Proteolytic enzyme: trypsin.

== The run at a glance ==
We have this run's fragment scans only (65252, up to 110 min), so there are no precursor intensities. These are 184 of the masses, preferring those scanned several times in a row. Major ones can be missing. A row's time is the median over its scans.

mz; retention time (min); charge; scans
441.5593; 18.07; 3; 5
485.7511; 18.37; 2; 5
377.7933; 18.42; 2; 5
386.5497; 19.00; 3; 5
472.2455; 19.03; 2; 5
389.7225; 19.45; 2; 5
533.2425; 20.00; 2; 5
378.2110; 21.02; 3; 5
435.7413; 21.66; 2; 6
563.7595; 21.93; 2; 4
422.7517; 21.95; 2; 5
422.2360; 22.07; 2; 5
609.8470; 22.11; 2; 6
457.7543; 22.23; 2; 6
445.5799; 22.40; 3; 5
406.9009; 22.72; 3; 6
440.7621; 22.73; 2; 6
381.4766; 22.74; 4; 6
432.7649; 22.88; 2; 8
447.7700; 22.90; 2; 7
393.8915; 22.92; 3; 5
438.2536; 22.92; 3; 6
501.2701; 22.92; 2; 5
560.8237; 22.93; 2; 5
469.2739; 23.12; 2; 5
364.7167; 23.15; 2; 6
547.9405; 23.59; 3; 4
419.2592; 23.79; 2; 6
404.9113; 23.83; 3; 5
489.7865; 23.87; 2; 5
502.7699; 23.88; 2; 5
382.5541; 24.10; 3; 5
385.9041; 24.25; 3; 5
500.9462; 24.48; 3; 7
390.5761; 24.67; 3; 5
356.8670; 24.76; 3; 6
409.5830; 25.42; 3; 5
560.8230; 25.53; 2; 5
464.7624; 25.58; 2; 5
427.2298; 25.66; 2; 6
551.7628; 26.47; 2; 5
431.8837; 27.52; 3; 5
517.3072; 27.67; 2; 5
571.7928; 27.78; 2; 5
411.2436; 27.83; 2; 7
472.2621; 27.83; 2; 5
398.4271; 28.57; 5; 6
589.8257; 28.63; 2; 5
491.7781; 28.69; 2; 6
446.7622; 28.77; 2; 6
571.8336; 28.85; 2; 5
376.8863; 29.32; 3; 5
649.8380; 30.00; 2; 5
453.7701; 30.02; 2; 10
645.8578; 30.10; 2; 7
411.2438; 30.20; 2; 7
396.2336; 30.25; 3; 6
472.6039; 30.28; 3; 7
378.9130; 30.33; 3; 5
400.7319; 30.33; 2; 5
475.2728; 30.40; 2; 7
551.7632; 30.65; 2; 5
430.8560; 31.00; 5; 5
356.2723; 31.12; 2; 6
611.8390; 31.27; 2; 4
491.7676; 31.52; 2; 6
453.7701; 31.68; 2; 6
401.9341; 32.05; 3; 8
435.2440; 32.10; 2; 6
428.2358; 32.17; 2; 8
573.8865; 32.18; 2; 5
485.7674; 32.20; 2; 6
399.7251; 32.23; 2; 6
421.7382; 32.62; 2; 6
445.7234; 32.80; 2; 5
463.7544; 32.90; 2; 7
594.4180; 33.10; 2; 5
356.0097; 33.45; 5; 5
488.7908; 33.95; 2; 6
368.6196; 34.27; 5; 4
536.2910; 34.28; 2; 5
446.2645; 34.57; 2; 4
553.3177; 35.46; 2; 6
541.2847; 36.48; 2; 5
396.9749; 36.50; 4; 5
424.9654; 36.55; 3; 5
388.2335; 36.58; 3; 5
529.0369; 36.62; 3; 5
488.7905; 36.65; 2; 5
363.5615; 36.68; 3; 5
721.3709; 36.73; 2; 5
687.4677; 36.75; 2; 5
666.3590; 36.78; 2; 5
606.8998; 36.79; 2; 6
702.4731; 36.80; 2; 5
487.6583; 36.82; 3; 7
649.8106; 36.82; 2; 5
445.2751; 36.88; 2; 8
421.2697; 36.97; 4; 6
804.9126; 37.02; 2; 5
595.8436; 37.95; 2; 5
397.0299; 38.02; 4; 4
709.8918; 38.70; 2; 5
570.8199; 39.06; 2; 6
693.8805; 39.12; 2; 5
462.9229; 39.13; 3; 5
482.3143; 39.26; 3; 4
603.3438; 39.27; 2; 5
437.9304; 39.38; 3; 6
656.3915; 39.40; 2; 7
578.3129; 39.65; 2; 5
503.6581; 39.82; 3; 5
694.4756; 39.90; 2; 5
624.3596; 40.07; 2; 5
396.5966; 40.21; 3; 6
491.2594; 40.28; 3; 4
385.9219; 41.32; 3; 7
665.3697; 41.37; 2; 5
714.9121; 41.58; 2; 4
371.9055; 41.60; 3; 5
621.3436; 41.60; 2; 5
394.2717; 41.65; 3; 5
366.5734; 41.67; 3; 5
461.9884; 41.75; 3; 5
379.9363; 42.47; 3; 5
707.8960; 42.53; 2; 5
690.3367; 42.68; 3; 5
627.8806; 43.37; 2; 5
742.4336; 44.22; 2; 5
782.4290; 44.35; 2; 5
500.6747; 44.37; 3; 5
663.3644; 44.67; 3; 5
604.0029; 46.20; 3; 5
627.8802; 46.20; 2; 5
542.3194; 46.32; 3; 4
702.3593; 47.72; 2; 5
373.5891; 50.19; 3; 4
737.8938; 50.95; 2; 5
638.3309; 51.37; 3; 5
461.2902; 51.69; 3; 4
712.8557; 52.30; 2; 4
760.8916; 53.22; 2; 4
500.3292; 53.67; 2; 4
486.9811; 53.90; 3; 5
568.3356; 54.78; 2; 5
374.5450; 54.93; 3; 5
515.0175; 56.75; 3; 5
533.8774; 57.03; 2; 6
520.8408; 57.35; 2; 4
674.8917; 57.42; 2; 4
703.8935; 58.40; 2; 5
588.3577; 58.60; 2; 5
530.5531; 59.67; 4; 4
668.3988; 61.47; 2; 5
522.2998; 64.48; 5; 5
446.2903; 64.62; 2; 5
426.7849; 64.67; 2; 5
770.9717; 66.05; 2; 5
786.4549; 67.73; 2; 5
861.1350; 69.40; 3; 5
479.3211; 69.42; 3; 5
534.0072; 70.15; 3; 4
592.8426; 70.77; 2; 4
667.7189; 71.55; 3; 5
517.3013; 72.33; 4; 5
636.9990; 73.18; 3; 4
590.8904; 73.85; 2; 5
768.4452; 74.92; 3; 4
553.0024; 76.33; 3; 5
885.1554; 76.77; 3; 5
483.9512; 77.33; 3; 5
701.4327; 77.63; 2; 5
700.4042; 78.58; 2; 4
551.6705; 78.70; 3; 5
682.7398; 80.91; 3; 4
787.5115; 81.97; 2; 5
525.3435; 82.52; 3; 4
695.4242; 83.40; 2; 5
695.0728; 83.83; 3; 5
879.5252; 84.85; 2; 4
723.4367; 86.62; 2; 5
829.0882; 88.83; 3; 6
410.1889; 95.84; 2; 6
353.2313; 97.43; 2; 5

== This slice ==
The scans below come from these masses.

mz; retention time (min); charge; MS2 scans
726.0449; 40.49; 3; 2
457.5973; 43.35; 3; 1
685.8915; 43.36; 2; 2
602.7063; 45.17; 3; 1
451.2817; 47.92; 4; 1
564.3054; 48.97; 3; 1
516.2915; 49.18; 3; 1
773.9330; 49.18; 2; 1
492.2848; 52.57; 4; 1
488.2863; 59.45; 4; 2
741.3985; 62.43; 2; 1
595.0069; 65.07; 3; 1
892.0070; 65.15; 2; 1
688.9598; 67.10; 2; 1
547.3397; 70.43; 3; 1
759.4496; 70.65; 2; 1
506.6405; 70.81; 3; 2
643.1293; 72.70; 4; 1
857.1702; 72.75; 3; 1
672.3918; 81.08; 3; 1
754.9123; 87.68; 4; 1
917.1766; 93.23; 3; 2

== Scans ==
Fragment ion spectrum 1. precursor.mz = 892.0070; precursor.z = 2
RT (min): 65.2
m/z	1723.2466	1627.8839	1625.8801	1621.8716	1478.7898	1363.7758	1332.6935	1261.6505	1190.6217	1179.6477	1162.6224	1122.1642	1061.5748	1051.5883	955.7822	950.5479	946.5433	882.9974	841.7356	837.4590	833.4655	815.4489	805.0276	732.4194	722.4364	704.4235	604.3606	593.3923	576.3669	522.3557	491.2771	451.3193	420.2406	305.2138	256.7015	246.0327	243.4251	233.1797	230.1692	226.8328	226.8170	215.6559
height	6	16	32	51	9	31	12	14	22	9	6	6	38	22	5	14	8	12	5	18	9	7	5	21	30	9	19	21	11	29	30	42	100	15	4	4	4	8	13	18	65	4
Possible identities:
  (tmtpro)-N(deam)AIQTLDEAAK(tmtpro) (0.99)
Annotated peaks: 305.2138: tag ion, 420.2406: b1, 451.3193: y1, 491.2771: b2, 522.3557: y2, 576.3669: a3, 593.3923: y3, 604.3606: b3, 704.4235: y4-18, 722.4364: y4, 732.4194: b4, 815.4489: b5-18, 833.4655: b5, 837.4590: y5, 882.9974: precursor-18(2+), 946.5433: b6, 950.5479: y6, 1051.5883: y7, 1061.5748: b7, 1162.6224: y8-17, 1179.6477: y8, 1190.6217: b8, 1261.6505: b9, 1332.6935: b10, 1363.7758: y10

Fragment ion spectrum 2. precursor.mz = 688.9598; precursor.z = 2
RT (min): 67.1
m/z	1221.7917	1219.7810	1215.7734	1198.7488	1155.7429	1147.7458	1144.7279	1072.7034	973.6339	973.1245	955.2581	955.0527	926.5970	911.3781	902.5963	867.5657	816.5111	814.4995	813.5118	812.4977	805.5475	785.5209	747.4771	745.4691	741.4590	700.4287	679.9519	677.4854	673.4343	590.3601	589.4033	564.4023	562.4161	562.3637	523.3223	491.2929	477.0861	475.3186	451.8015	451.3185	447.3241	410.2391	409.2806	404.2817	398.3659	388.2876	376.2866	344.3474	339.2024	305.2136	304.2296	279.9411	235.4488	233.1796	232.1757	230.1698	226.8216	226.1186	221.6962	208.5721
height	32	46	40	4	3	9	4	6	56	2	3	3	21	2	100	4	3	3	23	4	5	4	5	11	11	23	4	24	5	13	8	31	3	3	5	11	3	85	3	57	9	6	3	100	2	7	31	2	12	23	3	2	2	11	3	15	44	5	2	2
Possible identities:
  (tmtpro)-VAPQLLK(tmtpro) (0.99)
Annotated peaks: 226.1186: internal PQ, 305.2136: tag ion, 339.2024: internal PQL, 376.2866: a1, 404.2817: b1, 410.2391: internal APQL, 447.3241: a2, 451.3185: y1, 451.8015: y5(2+), 475.3186: b2, 564.4023: y2, 677.4854: y3, 679.9519: precursor-18(2+), 700.4287: b4, 785.5209: a5, 805.5475: y4, 813.5118: b5, 902.5963: y5, 926.5970: b6, 973.6339: y6

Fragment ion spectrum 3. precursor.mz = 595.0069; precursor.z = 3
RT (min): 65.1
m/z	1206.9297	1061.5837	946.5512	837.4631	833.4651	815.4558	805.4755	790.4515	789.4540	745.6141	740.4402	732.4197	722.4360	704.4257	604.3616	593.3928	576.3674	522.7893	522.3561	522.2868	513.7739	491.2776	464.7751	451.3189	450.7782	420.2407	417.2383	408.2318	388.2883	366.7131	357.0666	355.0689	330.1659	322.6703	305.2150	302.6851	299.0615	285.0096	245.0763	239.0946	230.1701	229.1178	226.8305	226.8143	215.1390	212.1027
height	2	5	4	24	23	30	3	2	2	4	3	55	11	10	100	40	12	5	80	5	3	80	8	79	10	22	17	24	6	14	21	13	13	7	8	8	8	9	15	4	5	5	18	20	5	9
Same neutral mass as scan 1, at another charge and at about the same time. The peaks in common include scan 1's b5, b6, b7, y1, y2, y3, y4 and y5.
Possible identities:
  (tmtpro)-N(deam)AIQTLDEAAK(tmtpro) (0.99)
Annotated peaks: 215.1390: internal TL, 229.1178: internal LD, 245.0763: internal DE, 305.2150: tag ion, 330.1659: internal TLD, 420.2407: b1, 451.3189: y1, 491.2776: b2, 522.3561: y2, 576.3674: a3, 593.3928: y3, 604.3616: b3, 704.4257: y4-18, 722.4360: y4, 732.4197: b4, 805.4755: a5, 815.4558: b5-18, 833.4651: b5, 837.4631: y5, 946.5512: b6, 1061.5837: b7

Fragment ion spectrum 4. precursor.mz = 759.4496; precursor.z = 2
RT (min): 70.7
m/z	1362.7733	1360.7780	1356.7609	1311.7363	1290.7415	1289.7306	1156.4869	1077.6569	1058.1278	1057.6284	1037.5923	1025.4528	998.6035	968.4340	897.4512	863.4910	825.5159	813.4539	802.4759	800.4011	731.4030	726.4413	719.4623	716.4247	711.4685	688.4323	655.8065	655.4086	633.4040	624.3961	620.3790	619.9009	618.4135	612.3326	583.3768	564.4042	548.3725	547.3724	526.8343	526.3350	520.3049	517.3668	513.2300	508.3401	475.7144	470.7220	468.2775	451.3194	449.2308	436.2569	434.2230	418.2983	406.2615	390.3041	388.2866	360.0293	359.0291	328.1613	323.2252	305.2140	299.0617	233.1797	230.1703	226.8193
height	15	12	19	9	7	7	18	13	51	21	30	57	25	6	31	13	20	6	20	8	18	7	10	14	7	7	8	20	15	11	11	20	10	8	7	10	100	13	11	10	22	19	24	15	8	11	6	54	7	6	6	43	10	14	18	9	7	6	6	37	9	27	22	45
Possible identities:
  (tmtpro)-TNPVFFGK(tmtpro) (0.99)
Annotated peaks: 305.2140: tag ion, 406.2615: b1, 451.3194: y1, 508.3401: y2, 520.3049: b2, 655.4086: y3, 688.4323: a4, 716.4247: b4, 802.4759: y4, 863.4910: b5, 998.6035: y6

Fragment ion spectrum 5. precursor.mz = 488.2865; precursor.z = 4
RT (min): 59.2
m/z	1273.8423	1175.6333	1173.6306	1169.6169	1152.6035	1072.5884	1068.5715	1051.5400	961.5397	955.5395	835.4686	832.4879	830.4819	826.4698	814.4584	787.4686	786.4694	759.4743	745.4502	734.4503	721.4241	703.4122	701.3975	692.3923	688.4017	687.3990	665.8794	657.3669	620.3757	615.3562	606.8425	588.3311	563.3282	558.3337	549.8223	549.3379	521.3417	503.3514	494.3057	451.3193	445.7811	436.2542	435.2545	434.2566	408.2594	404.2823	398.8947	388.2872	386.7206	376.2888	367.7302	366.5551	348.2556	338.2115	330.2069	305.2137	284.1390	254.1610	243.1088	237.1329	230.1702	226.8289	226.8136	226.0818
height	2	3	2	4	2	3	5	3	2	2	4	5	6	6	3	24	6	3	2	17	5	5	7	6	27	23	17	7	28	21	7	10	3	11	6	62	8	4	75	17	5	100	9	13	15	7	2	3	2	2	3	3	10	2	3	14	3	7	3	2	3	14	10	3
Possible identities:
  (tmtpro)-MIATNQPRPWK(tmtpro) (0.99)
Annotated peaks: 243.1088: internal NQ, 254.1610: internal PR, 284.1390: internal PW, 305.2137: tag ion, 367.7302: y3(2+), 408.2594: a1, 436.2542: b1, 445.7811: y4(2+), 451.3193: y1, 494.3057: y5(2+), 521.3417: a2, 549.3379: b2, 549.8223: y6-17(2+), 558.3337: y6(2+), 606.8425: y7-17(2+), 615.3562: y7(2+), 620.3757: b3, 657.3669: b9(2+), 665.8794: y8(2+), 692.3923: y9-18(2+), 701.3975: y9(2+), 703.4122: b4-18, 721.4241: b4, 734.4503: y3, 835.4686: b5

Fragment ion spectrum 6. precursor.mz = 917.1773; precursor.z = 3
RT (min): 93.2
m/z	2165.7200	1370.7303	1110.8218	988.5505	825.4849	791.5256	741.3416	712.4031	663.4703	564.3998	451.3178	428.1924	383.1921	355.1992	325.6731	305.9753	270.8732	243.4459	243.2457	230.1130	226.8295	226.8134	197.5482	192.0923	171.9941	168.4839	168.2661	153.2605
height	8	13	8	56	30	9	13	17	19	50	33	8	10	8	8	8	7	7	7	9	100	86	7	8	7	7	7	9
Possible identities:
  (tmtpro)-LMYLYPDGITQEMVQVIK(tmtpro) (0.90)
Annotated peaks: 230.1130: internal TQ, 383.1921: internal PDGI, 451.3178: y1, 564.3998: y2, 663.4703: y3, 712.4031: b3, 791.5256: y4, 825.4849: b4, 988.5505: b5, 1370.7303: b9

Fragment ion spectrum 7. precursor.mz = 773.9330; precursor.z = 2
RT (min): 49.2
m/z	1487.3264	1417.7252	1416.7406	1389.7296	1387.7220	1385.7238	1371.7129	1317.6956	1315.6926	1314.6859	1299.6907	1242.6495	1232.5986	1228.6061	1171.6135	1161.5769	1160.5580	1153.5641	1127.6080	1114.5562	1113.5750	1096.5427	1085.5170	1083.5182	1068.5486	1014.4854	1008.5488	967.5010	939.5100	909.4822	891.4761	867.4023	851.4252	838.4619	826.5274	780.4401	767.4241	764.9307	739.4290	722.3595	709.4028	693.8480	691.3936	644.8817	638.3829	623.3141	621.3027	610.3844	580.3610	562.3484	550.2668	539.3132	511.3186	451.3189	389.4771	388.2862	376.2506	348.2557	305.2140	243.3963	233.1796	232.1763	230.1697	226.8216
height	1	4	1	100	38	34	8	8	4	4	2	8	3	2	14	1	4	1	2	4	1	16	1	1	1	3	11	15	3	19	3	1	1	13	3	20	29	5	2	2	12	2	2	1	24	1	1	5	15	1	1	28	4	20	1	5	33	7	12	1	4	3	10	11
Possible identities:
  (tmtpro)-AYVEAEEK(tmtpro) (0.99)
Annotated peaks: 305.2140: tag ion, 348.2557: a1, 376.2506: b1, 451.3189: y1, 511.3186: a2, 539.3132: b2, 562.3484: y2-18, 580.3610: y2, 610.3844: a3, 638.3829: b3, 691.3936: y3-18, 709.4028: y3, 739.4290: a4, 764.9307: precursor-18(2+), 767.4241: b4, 780.4401: y4, 838.4619: b5, 891.4761: y5-18, 909.4822: y5, 939.5100: a6, 967.5010: b6, 1008.5488: y6, 1068.5486: a7, 1096.5427: b7, 1171.6135: y7

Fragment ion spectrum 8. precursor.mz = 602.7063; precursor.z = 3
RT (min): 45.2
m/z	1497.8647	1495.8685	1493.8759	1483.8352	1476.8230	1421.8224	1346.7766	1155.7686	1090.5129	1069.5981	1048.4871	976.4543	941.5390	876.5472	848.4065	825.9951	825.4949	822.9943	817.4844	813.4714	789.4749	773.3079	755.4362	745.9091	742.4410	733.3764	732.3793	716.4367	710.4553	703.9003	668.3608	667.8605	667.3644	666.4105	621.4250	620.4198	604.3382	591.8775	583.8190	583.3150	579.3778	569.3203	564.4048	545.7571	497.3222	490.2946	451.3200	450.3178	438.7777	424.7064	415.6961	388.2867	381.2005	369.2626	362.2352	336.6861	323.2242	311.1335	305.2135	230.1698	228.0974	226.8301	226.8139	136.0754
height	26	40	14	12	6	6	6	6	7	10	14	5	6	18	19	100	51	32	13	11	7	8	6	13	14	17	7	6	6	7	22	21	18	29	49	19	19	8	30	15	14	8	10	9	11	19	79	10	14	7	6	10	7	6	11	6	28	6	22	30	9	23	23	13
Possible identities:
  (tmtpro)-K(tmtpro)QQATW(kyn)K(tmtpro) (0.40)
Annotated peaks: 305.2135: tag ion, 369.2626: b1(2+), 451.3200: y1, 497.3222: b3(2+), 742.4410: y3, 941.5390: y5, 1069.5981: y6

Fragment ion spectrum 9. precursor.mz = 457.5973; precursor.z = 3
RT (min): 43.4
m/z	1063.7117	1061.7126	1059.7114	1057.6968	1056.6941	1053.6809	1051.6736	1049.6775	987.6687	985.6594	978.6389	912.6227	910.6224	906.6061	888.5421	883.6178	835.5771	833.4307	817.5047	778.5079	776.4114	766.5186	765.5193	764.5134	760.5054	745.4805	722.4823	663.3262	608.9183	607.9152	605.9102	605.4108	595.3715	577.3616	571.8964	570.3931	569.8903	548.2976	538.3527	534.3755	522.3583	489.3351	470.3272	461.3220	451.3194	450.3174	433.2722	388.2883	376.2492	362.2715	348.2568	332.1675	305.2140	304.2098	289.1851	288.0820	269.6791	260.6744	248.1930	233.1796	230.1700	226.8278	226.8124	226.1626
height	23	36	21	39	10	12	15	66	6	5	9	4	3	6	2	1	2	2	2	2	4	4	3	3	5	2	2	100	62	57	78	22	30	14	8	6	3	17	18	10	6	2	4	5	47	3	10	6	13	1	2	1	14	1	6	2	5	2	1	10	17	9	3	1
Possible identities:
  (tmtpro)-AGDDLGSK(tmtpro) (0.99)
Annotated peaks: 226.1626: y1(2+), 260.6744: y2-18(2+), 269.6791: y2(2+), 288.0820: internal GDD, 289.1851: y3-18(2+), 305.2140: tag ion, 348.2568: a1, 376.2492: b1, 433.2722: b2, 451.3194: y1, 538.3527: y2, 548.2976: b3, 577.3616: y3-18, 595.3715: y3, 663.3262: b4, 776.4114: b5, 833.4307: b6

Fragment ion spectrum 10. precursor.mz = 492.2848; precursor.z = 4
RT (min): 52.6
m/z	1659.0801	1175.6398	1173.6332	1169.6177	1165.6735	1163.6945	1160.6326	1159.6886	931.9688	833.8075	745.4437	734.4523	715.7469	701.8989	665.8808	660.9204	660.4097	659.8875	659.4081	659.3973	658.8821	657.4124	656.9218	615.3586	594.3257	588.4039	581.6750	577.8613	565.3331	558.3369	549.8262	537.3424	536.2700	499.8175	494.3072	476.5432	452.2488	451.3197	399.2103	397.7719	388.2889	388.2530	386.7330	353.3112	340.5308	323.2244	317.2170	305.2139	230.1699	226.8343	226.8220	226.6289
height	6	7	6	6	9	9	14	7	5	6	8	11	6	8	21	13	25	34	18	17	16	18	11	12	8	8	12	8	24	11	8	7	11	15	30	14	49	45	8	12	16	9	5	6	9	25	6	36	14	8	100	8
Relative to scan 5, the neutral mass is about 15.99 Da heavier. The peaks in common include that scan's y1, y3, y5(2+), y6(2+), y7(2+) and y8(2+). Moved by the same mass: scan 5's b1 to 452.2488, b2 to 565.3331.
Possible identities:
  (tmtpro)-M(ox)IATNQPRPWK(tmtpro) (0.99)
Annotated peaks: 305.2139: tag ion, 451.3197: y1, 452.2488: b1, 494.3072: y5(2+), 537.3424: a2, 549.8262: y6-17(2+), 558.3369: y6(2+), 565.3331: b2, 615.3586: y7(2+), 665.8808: y8(2+), 734.4523: y3

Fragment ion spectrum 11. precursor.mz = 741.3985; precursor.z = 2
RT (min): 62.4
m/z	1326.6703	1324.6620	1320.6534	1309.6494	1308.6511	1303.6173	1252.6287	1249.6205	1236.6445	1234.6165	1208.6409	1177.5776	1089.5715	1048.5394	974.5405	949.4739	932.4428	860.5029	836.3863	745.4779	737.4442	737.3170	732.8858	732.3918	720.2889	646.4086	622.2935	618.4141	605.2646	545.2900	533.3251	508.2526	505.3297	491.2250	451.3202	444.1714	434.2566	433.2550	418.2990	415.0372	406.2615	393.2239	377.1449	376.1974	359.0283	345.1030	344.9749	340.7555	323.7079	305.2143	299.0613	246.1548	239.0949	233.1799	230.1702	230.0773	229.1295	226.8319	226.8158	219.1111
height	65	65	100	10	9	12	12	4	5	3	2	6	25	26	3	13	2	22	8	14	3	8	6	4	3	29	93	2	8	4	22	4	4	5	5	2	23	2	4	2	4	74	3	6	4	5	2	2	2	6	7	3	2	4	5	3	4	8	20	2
Possible identities:
  (tmtpro)-EVLVDNDFAR (0.99)
Annotated peaks: 219.1111: internal FA, 229.1295: y2-17, 230.0773: internal DN, 246.1548: y2, 305.2143: tag ion, 345.1030: internal DND, 376.1974: y3-17, 377.1449: internal NDF, 393.2239: y3, 406.2615: a1, 434.2566: b1, 444.1714: internal VDND, 491.2250: y4-17, 505.3297: a2, 508.2526: y4, 533.3251: b2, 605.2646: y5-17, 618.4141: a3, 622.2935: y5, 646.4086: b3, 720.2889: y6-17, 732.3918: precursor-18(2+), 732.8858: precursor-17(2+), 737.3170: y6, 745.4779: b4, 836.3863: y7, 860.5029: b5, 932.4428: y8-17, 949.4739: y8, 974.5405: b6, 1048.5394: y9, 1089.5715: b7, 1208.6409: a8, 1236.6445: b8

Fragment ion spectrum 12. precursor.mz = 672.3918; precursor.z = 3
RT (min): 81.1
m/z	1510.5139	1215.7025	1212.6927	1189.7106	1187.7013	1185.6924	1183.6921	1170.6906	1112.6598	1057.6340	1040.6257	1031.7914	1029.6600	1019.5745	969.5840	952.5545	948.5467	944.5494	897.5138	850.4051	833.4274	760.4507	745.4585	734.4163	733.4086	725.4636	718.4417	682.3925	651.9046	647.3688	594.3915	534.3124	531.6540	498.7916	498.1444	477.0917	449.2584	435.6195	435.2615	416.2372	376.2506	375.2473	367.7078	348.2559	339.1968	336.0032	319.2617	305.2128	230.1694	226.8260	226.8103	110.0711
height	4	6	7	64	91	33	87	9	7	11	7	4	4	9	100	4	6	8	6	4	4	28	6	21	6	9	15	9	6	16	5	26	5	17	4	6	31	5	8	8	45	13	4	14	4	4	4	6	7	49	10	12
Possible identities:
  (tmtpro)-LDNLHVAMVGD(-h2o)LK(tmtpro) (0.85)
Annotated peaks: 110.0711: imm. H, 305.2128: tag ion, 449.2584: b5(2+), 498.7916: b6(2+), 534.3124: b7(2+), 647.3688: b3, 718.4417: y4, 733.4086: y11-17(2+), 760.4507: b4, 897.5138: b5, 948.5467: y6, 1019.5745: y7

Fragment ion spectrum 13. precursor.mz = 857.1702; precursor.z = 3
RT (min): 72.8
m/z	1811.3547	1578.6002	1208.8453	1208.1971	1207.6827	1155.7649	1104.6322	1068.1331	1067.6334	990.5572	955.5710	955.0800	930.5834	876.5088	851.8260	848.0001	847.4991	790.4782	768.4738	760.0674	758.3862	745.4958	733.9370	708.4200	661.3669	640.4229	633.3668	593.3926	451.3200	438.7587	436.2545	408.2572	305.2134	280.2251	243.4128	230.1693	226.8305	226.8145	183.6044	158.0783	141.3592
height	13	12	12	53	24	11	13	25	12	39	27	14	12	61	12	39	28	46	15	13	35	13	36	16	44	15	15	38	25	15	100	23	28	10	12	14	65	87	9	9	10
Possible identities:
  (tmtpro)-MPQPYIK(tmtpro)LNPADAAK(tmtpro) (0.99)
Annotated peaks: 305.2134: tag ion, 408.2572: a1, 436.2545: b1, 438.7587: y6(2+), 451.3200: y1, 593.3926: y3, 633.3668: a3, 661.3669: b3, 708.4200: y4, 733.9370: b7(2+), 768.4738: y9(2+), 790.4782: b8(2+), 847.4991: b9(2+), 848.0001: b9(2+) iso1, 876.5088: y6, 955.0800: y12(2+), 990.5572: y7, 1067.6334: y14(2+), 1068.1331: y14(2+) iso1

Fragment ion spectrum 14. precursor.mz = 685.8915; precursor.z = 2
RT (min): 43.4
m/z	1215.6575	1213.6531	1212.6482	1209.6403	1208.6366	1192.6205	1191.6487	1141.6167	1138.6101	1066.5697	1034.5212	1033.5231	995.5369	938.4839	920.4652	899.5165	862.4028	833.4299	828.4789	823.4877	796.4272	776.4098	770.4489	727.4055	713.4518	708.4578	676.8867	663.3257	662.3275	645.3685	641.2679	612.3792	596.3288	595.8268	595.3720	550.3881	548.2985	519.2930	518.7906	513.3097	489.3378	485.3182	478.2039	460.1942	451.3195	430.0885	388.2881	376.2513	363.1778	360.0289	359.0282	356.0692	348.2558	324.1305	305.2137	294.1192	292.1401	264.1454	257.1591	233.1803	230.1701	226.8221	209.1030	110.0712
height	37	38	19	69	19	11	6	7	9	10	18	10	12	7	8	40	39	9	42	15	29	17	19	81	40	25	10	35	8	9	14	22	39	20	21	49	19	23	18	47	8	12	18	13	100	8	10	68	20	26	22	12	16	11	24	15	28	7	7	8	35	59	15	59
The same neutral mass as scan 9, at another charge and at about the same time. The peaks in common include that scan's b1, b3, b4, b5, b6, y1 and y3.
Possible identities:
  (tmtpro)-AGDDLGSK(tmtpro) (0.99)
Annotated peaks: 305.2137: tag ion, 348.2558: a1, 376.2513: b1, 451.3195: y1, 548.2985: b3, 595.3720: y3, 663.3257: b4, 676.8867: precursor-18(2+), 708.4578: y4, 776.4098: b5, 823.4877: y5, 833.4299: b6, 920.4652: b7, 995.5369: y7

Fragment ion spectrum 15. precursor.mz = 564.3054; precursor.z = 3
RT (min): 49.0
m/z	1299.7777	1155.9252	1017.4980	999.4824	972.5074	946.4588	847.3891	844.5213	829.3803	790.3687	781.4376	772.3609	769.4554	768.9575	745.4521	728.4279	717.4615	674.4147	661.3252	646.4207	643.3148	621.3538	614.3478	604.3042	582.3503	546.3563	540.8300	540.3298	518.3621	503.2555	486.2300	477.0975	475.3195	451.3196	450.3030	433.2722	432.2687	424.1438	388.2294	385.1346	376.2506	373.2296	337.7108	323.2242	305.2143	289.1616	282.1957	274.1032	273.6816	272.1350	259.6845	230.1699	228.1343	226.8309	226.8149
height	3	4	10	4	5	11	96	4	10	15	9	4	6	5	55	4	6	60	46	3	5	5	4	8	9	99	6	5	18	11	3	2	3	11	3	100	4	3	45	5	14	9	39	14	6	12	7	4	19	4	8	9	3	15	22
Possible identities:
  (tmtpro)-AGIQAVGEGTDVGGR (0.99)
Annotated peaks: 228.1343: internal AVG, 272.1350: y3-17, 274.1032: internal GTD, 289.1616: y3, 305.2143: tag ion, 376.2506: b1, 388.2294: y4, 433.2722: b2, 486.2300: y5-17, 503.2555: y5, 518.3621: a3, 546.3563: b3, 604.3042: y6, 643.3148: y7-18, 646.4207: a4, 661.3252: y7, 674.4147: b4, 717.4615: a5, 728.4279: b5-17, 745.4521: b5, 772.3609: y8-18, 790.3687: y8, 829.3803: y9-18, 844.5213: b6, 847.3891: y9, 946.4588: y10, 999.4824: y11-18, 1017.4980: y11

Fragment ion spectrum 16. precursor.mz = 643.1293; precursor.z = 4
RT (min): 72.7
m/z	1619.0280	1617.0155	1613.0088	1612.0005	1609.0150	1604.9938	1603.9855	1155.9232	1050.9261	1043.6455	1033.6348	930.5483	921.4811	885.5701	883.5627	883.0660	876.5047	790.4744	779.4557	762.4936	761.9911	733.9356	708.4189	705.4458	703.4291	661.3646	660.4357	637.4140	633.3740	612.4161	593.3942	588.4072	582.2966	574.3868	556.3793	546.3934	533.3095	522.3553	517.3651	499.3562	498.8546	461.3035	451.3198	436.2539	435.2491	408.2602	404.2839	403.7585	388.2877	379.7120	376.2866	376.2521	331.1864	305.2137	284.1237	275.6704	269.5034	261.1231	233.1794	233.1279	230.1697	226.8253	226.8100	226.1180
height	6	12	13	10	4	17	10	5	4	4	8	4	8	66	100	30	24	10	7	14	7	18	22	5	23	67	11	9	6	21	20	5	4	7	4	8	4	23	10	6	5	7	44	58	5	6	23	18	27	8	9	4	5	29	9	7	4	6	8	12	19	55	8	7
Same neutral mass as scan 13, at another charge and at about the same time. Shared peaks include that scan's b1, b3, b7(2+), b8(2+), y1, y3, y4 and y6.
Possible identities:
  (tmtpro)-MPQPYIK(tmtpro)LNPADAAK(tmtpro) (0.99)
Annotated peaks: 284.1237: internal PAD, 305.2137: tag ion, 408.2602: a1, 436.2539: b1, 451.3198: y1, 522.3553: y2, 533.3095: b2, 593.3942: y3, 633.3740: a3, 660.4357: internal K(tmtpro)LN, 661.3646: b3, 708.4189: y4, 733.9356: b7(2+), 779.4557: y5, 790.4744: b8(2+), 876.5047: y6, 921.4811: b5, 1033.6348: internal PYIK(tmtpro)LN

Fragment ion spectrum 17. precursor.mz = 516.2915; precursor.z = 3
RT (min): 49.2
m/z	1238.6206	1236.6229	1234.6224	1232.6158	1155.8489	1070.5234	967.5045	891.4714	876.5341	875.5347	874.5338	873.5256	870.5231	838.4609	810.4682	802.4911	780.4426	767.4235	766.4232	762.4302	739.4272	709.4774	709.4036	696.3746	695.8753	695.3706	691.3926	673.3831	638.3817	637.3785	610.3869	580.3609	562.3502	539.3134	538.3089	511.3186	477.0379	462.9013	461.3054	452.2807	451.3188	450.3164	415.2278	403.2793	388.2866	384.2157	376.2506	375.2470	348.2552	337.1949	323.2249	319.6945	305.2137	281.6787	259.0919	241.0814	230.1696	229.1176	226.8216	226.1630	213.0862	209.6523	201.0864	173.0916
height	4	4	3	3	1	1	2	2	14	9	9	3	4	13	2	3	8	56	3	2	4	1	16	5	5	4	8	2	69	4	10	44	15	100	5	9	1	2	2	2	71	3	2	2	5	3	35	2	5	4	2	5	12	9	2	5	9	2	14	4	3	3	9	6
The same neutral mass as scan 7, in a different charge state and at about the same time. Shared peaks include scan 7's b3, b4, b5, b6, y1, y2, y3 and y4.
Possible identities:
  (tmtpro)-AYVEAEEK(tmtpro) (0.99)
Annotated peaks: 173.0916: internal EA-28, 201.0864: internal EA, 226.1630: y1(2+), 229.1176: internal VE, 241.0814: internal EE-18, 259.0919: internal EE, 281.6787: y2-18(2+), 305.2137: tag ion, 348.2552: a1, 376.2506: b1, 451.3188: y1, 511.3186: a2, 539.3134: b2, 562.3502: y2-18, 580.3609: y2, 610.3869: a3, 638.3817: b3, 691.3926: y3-18, 709.4036: y3, 739.4272: a4, 762.4302: y4-18, 767.4235: b4, 780.4426: y4, 810.4682: a5, 838.4609: b5, 891.4714: y5-18, 967.5045: b6

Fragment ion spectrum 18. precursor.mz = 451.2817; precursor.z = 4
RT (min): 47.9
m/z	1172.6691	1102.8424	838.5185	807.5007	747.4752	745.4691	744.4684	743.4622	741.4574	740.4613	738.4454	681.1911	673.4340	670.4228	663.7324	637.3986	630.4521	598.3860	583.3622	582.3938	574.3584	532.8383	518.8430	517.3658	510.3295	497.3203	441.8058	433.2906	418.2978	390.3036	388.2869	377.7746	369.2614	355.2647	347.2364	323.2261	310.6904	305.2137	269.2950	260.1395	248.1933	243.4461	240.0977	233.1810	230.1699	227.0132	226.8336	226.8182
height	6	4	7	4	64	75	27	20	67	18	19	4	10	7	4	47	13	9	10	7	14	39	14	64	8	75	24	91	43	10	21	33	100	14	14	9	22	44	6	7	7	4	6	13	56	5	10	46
Possible identities:
  (tmtpro)-K(tmtpro)QQATWK(tmtpro) (0.95)
Annotated peaks: 305.2137: tag ion, 310.6904: y2-17(2+), 369.2614: b1(2+), 433.2906: b2(2+), 497.3203: b3(2+), 532.8383: b4(2+), 574.3584: b5-18(2+), 583.3622: b5(2+), 637.3986: y2, 738.4454: y3

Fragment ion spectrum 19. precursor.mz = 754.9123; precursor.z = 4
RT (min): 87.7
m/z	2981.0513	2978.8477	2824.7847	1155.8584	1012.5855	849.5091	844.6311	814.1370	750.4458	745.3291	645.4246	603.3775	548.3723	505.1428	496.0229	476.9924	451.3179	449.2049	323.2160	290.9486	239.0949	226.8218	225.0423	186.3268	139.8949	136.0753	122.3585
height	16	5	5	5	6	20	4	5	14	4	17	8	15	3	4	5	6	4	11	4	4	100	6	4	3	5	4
Possible identities:
  (tmtpro)-QGLFVYPSLTVTWDGSTTNPPK(tmtpro) (0.90)
Annotated peaks: 136.0753: imm. Y, 323.2160: y3(2+), 451.3179: y1, 548.3723: y2, 603.3775: b3, 645.4246: y3, 750.4458: b4, 849.5091: b5, 1012.5855: b6

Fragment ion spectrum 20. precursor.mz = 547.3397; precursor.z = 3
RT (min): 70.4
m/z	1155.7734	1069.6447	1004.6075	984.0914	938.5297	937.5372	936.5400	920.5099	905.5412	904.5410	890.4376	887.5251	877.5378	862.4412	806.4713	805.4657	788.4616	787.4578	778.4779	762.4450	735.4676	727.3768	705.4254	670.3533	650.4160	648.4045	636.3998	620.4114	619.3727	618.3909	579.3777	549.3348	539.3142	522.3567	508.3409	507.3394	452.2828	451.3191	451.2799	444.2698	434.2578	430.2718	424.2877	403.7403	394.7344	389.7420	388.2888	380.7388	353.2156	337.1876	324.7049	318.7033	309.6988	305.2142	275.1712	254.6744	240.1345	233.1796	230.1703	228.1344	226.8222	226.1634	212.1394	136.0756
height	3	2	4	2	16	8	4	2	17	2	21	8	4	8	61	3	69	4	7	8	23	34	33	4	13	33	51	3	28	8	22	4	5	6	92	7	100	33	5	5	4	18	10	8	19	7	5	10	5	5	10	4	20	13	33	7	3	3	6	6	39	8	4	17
Possible identities:
  (tmtpro)-FPVGTVVQGK(tmtpro) (0.99)
Annotated peaks: 226.1634: y1(2+), 228.1344: internal VQ, 254.6744: y2(2+), 305.2142: tag ion, 318.7033: y3(2+), 424.2877: a1, 451.3191: y1, 452.2828: b1, 508.3409: y2, 549.3348: b2, 618.3909: y3-18, 619.3727: y3-17, 620.4114: a3, 636.3998: y3, 648.4045: b3, 705.4254: b4, 735.4676: y4, 778.4779: a5, 788.4616: b5-18, 806.4713: b5, 887.5251: b6-18, 905.5412: b6, 1004.6075: b7

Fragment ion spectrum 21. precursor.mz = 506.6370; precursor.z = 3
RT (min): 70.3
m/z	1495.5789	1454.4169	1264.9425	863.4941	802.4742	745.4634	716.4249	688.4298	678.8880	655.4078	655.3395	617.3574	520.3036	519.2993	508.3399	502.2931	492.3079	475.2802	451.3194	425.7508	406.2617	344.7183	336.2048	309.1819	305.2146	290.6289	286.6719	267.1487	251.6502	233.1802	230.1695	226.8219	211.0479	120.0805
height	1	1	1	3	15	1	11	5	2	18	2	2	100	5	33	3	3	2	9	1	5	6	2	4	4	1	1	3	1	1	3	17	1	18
The same neutral mass as scan 4, at another charge and at about the same time. The peaks in common include scan 4's b1, b2, b4, b5, y1, y2, y3 and y4.
Possible identities:
  (tmtpro)-TNPVFFGK(tmtpro) (0.99)
Annotated peaks: 120.0805: imm. F, 305.2146: tag ion, 406.2617: b1, 451.3194: y1, 492.3079: a2, 502.2931: b2-18, 508.3399: y2, 520.3036: b2, 617.3574: b3, 655.4078: y3, 688.4298: a4, 716.4249: b4, 802.4742: y4, 863.4941: b5

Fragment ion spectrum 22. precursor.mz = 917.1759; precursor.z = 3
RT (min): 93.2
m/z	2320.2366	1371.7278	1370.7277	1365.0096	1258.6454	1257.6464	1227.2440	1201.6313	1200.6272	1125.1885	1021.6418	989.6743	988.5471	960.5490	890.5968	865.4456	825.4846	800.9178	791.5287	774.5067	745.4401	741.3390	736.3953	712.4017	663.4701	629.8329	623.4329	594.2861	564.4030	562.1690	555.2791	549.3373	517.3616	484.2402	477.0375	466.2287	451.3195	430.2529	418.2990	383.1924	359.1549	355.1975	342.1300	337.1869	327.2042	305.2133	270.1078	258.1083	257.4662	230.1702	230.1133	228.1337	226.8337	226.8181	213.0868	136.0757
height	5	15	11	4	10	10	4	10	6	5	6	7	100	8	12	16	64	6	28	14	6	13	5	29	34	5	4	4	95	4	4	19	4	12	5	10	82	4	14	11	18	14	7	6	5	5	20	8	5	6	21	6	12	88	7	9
Same precursor as scan 6 and at about the same time. The peaks in common include scan 6's b3, b4, b5, b9, y1, y2, y3 and y4.
Possible identities:
  (tmtpro)-LMYLYPDGITQEMVQVIK(tmtpro) (0.99)
Annotated peaks: 136.0757: imm. Y, 213.0868: internal PD, 228.1337: internal VQ, 230.1133: internal TQ, 258.1083: internal QE, 270.1078: internal PDG, 305.2133: tag ion, 327.2042: internal VQV, 359.1549: internal TQE, 383.1924: internal PDGI, 418.2990: b1, 451.3195: y1, 484.2402: internal PDGIT, 549.3373: b2, 564.4030: y2, 663.4701: y3, 712.4017: b3, 774.5067: y4-17, 791.5287: y4, 825.4846: b4, 890.5968: y5, 960.5490: a5, 988.5471: b5, 1021.6418: y6, 1200.6272: b7, 1257.6464: b8, 1258.6454: b8 iso1, 1370.7277: b9, 1371.7278: b9 iso1

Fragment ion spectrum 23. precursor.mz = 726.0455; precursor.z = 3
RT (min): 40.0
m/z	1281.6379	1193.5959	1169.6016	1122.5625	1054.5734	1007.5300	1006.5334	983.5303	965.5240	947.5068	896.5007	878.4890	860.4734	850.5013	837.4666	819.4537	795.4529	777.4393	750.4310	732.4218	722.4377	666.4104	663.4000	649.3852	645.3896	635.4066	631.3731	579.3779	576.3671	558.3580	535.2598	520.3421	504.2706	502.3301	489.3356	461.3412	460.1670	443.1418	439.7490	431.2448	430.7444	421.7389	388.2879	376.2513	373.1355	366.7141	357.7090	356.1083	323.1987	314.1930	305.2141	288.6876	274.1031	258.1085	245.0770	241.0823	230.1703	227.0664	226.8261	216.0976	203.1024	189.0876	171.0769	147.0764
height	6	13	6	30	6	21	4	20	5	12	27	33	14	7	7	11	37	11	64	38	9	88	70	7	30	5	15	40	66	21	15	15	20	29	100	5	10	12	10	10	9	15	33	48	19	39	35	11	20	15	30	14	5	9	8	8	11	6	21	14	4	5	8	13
Possible identities:
  (tmtpro)-AISSSQEN(deam)ASTESK(tmtpro)Q (0.99)
Annotated peaks: 147.0764: y1, 171.0769: internal ST-18, 189.0876: internal ST, 216.0976: internal SQ, 227.0664: internal EN(deam)-18, 245.0770: internal EN(deam), 258.1085: internal QE, 274.1031: internal N(deam)AS, 305.2141: tag ion, 373.1355: internal QEN(deam), 376.2513: b1, 439.7490: y5-18(2+), 460.1670: internal SQEN(deam), 461.3412: a2, 489.3356: b2, 502.3301: internal SK(tmtpro)-18, 520.3421: internal SK(tmtpro), 558.3580: b3-18, 576.3671: b3, 579.3779: y2, 635.4066: a4, 645.3896: b4-18, 649.3852: y3-17, 663.4000: b4, 666.4104: y3, 722.4377: a5, 732.4218: b5-18, 750.4310: b5, 777.4393: y4-18, 795.4529: y4, 860.4734: b6-18, 878.4890: b6, 896.5007: y5, 965.5240: y6-18, 983.5303: y6, 1006.5334: b14-18(2+), 1007.5300: b7, 1054.5734: y7, 1122.5625: b8, 1169.6016: y8, 1193.5959: b9

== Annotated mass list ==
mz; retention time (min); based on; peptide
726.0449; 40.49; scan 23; (tmtpro)-AISSSQEN(deam)ASTESK(tmtpro)Q
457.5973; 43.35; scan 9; (tmtpro)-AGDDLGSK(tmtpro)
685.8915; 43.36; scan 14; (tmtpro)-AGDDLGSK(tmtpro)
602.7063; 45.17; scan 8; (tmtpro)-K(tmtpro)QQATW(kyn)K(tmtpro) (only a guess)
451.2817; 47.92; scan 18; (tmtpro)-K(tmtpro)QQATWK(tmtpro)
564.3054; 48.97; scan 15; (tmtpro)-AGIQAVGEGTDVGGR
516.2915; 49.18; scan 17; (tmtpro)-AYVEAEEK(tmtpro)
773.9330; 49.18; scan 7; (tmtpro)-AYVEAEEK(tmtpro)
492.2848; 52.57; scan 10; (tmtpro)-M(ox)IATNQPRPWK(tmtpro)
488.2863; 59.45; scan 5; (tmtpro)-MIATNQPRPWK(tmtpro)
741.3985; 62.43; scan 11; (tmtpro)-EVLVDNDFAR
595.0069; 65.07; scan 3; (tmtpro)-N(deam)AIQTLDEAAK(tmtpro)
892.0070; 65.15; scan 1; (tmtpro)-N(deam)AIQTLDEAAK(tmtpro)
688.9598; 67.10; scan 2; (tmtpro)-VAPQLLK(tmtpro)
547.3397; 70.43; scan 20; (tmtpro)-FPVGTVVQGK(tmtpro)
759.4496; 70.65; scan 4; (tmtpro)-TNPVFFGK(tmtpro)
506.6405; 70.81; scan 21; (tmtpro)-TNPVFFGK(tmtpro)
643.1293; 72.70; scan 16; (tmtpro)-MPQPYIK(tmtpro)LNPADAAK(tmtpro)
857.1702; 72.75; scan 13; (tmtpro)-MPQPYIK(tmtpro)LNPADAAK(tmtpro)
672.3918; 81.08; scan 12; (tmtpro)-LDNLHVAMVGD(-h2o)LK(tmtpro)
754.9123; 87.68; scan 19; (tmtpro)-QGLFVYPSLTVTWDGSTTNPPK(tmtpro)
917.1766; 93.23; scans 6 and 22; (tmtpro)-LMYLYPDGITQEMVQVIK(tmtpro)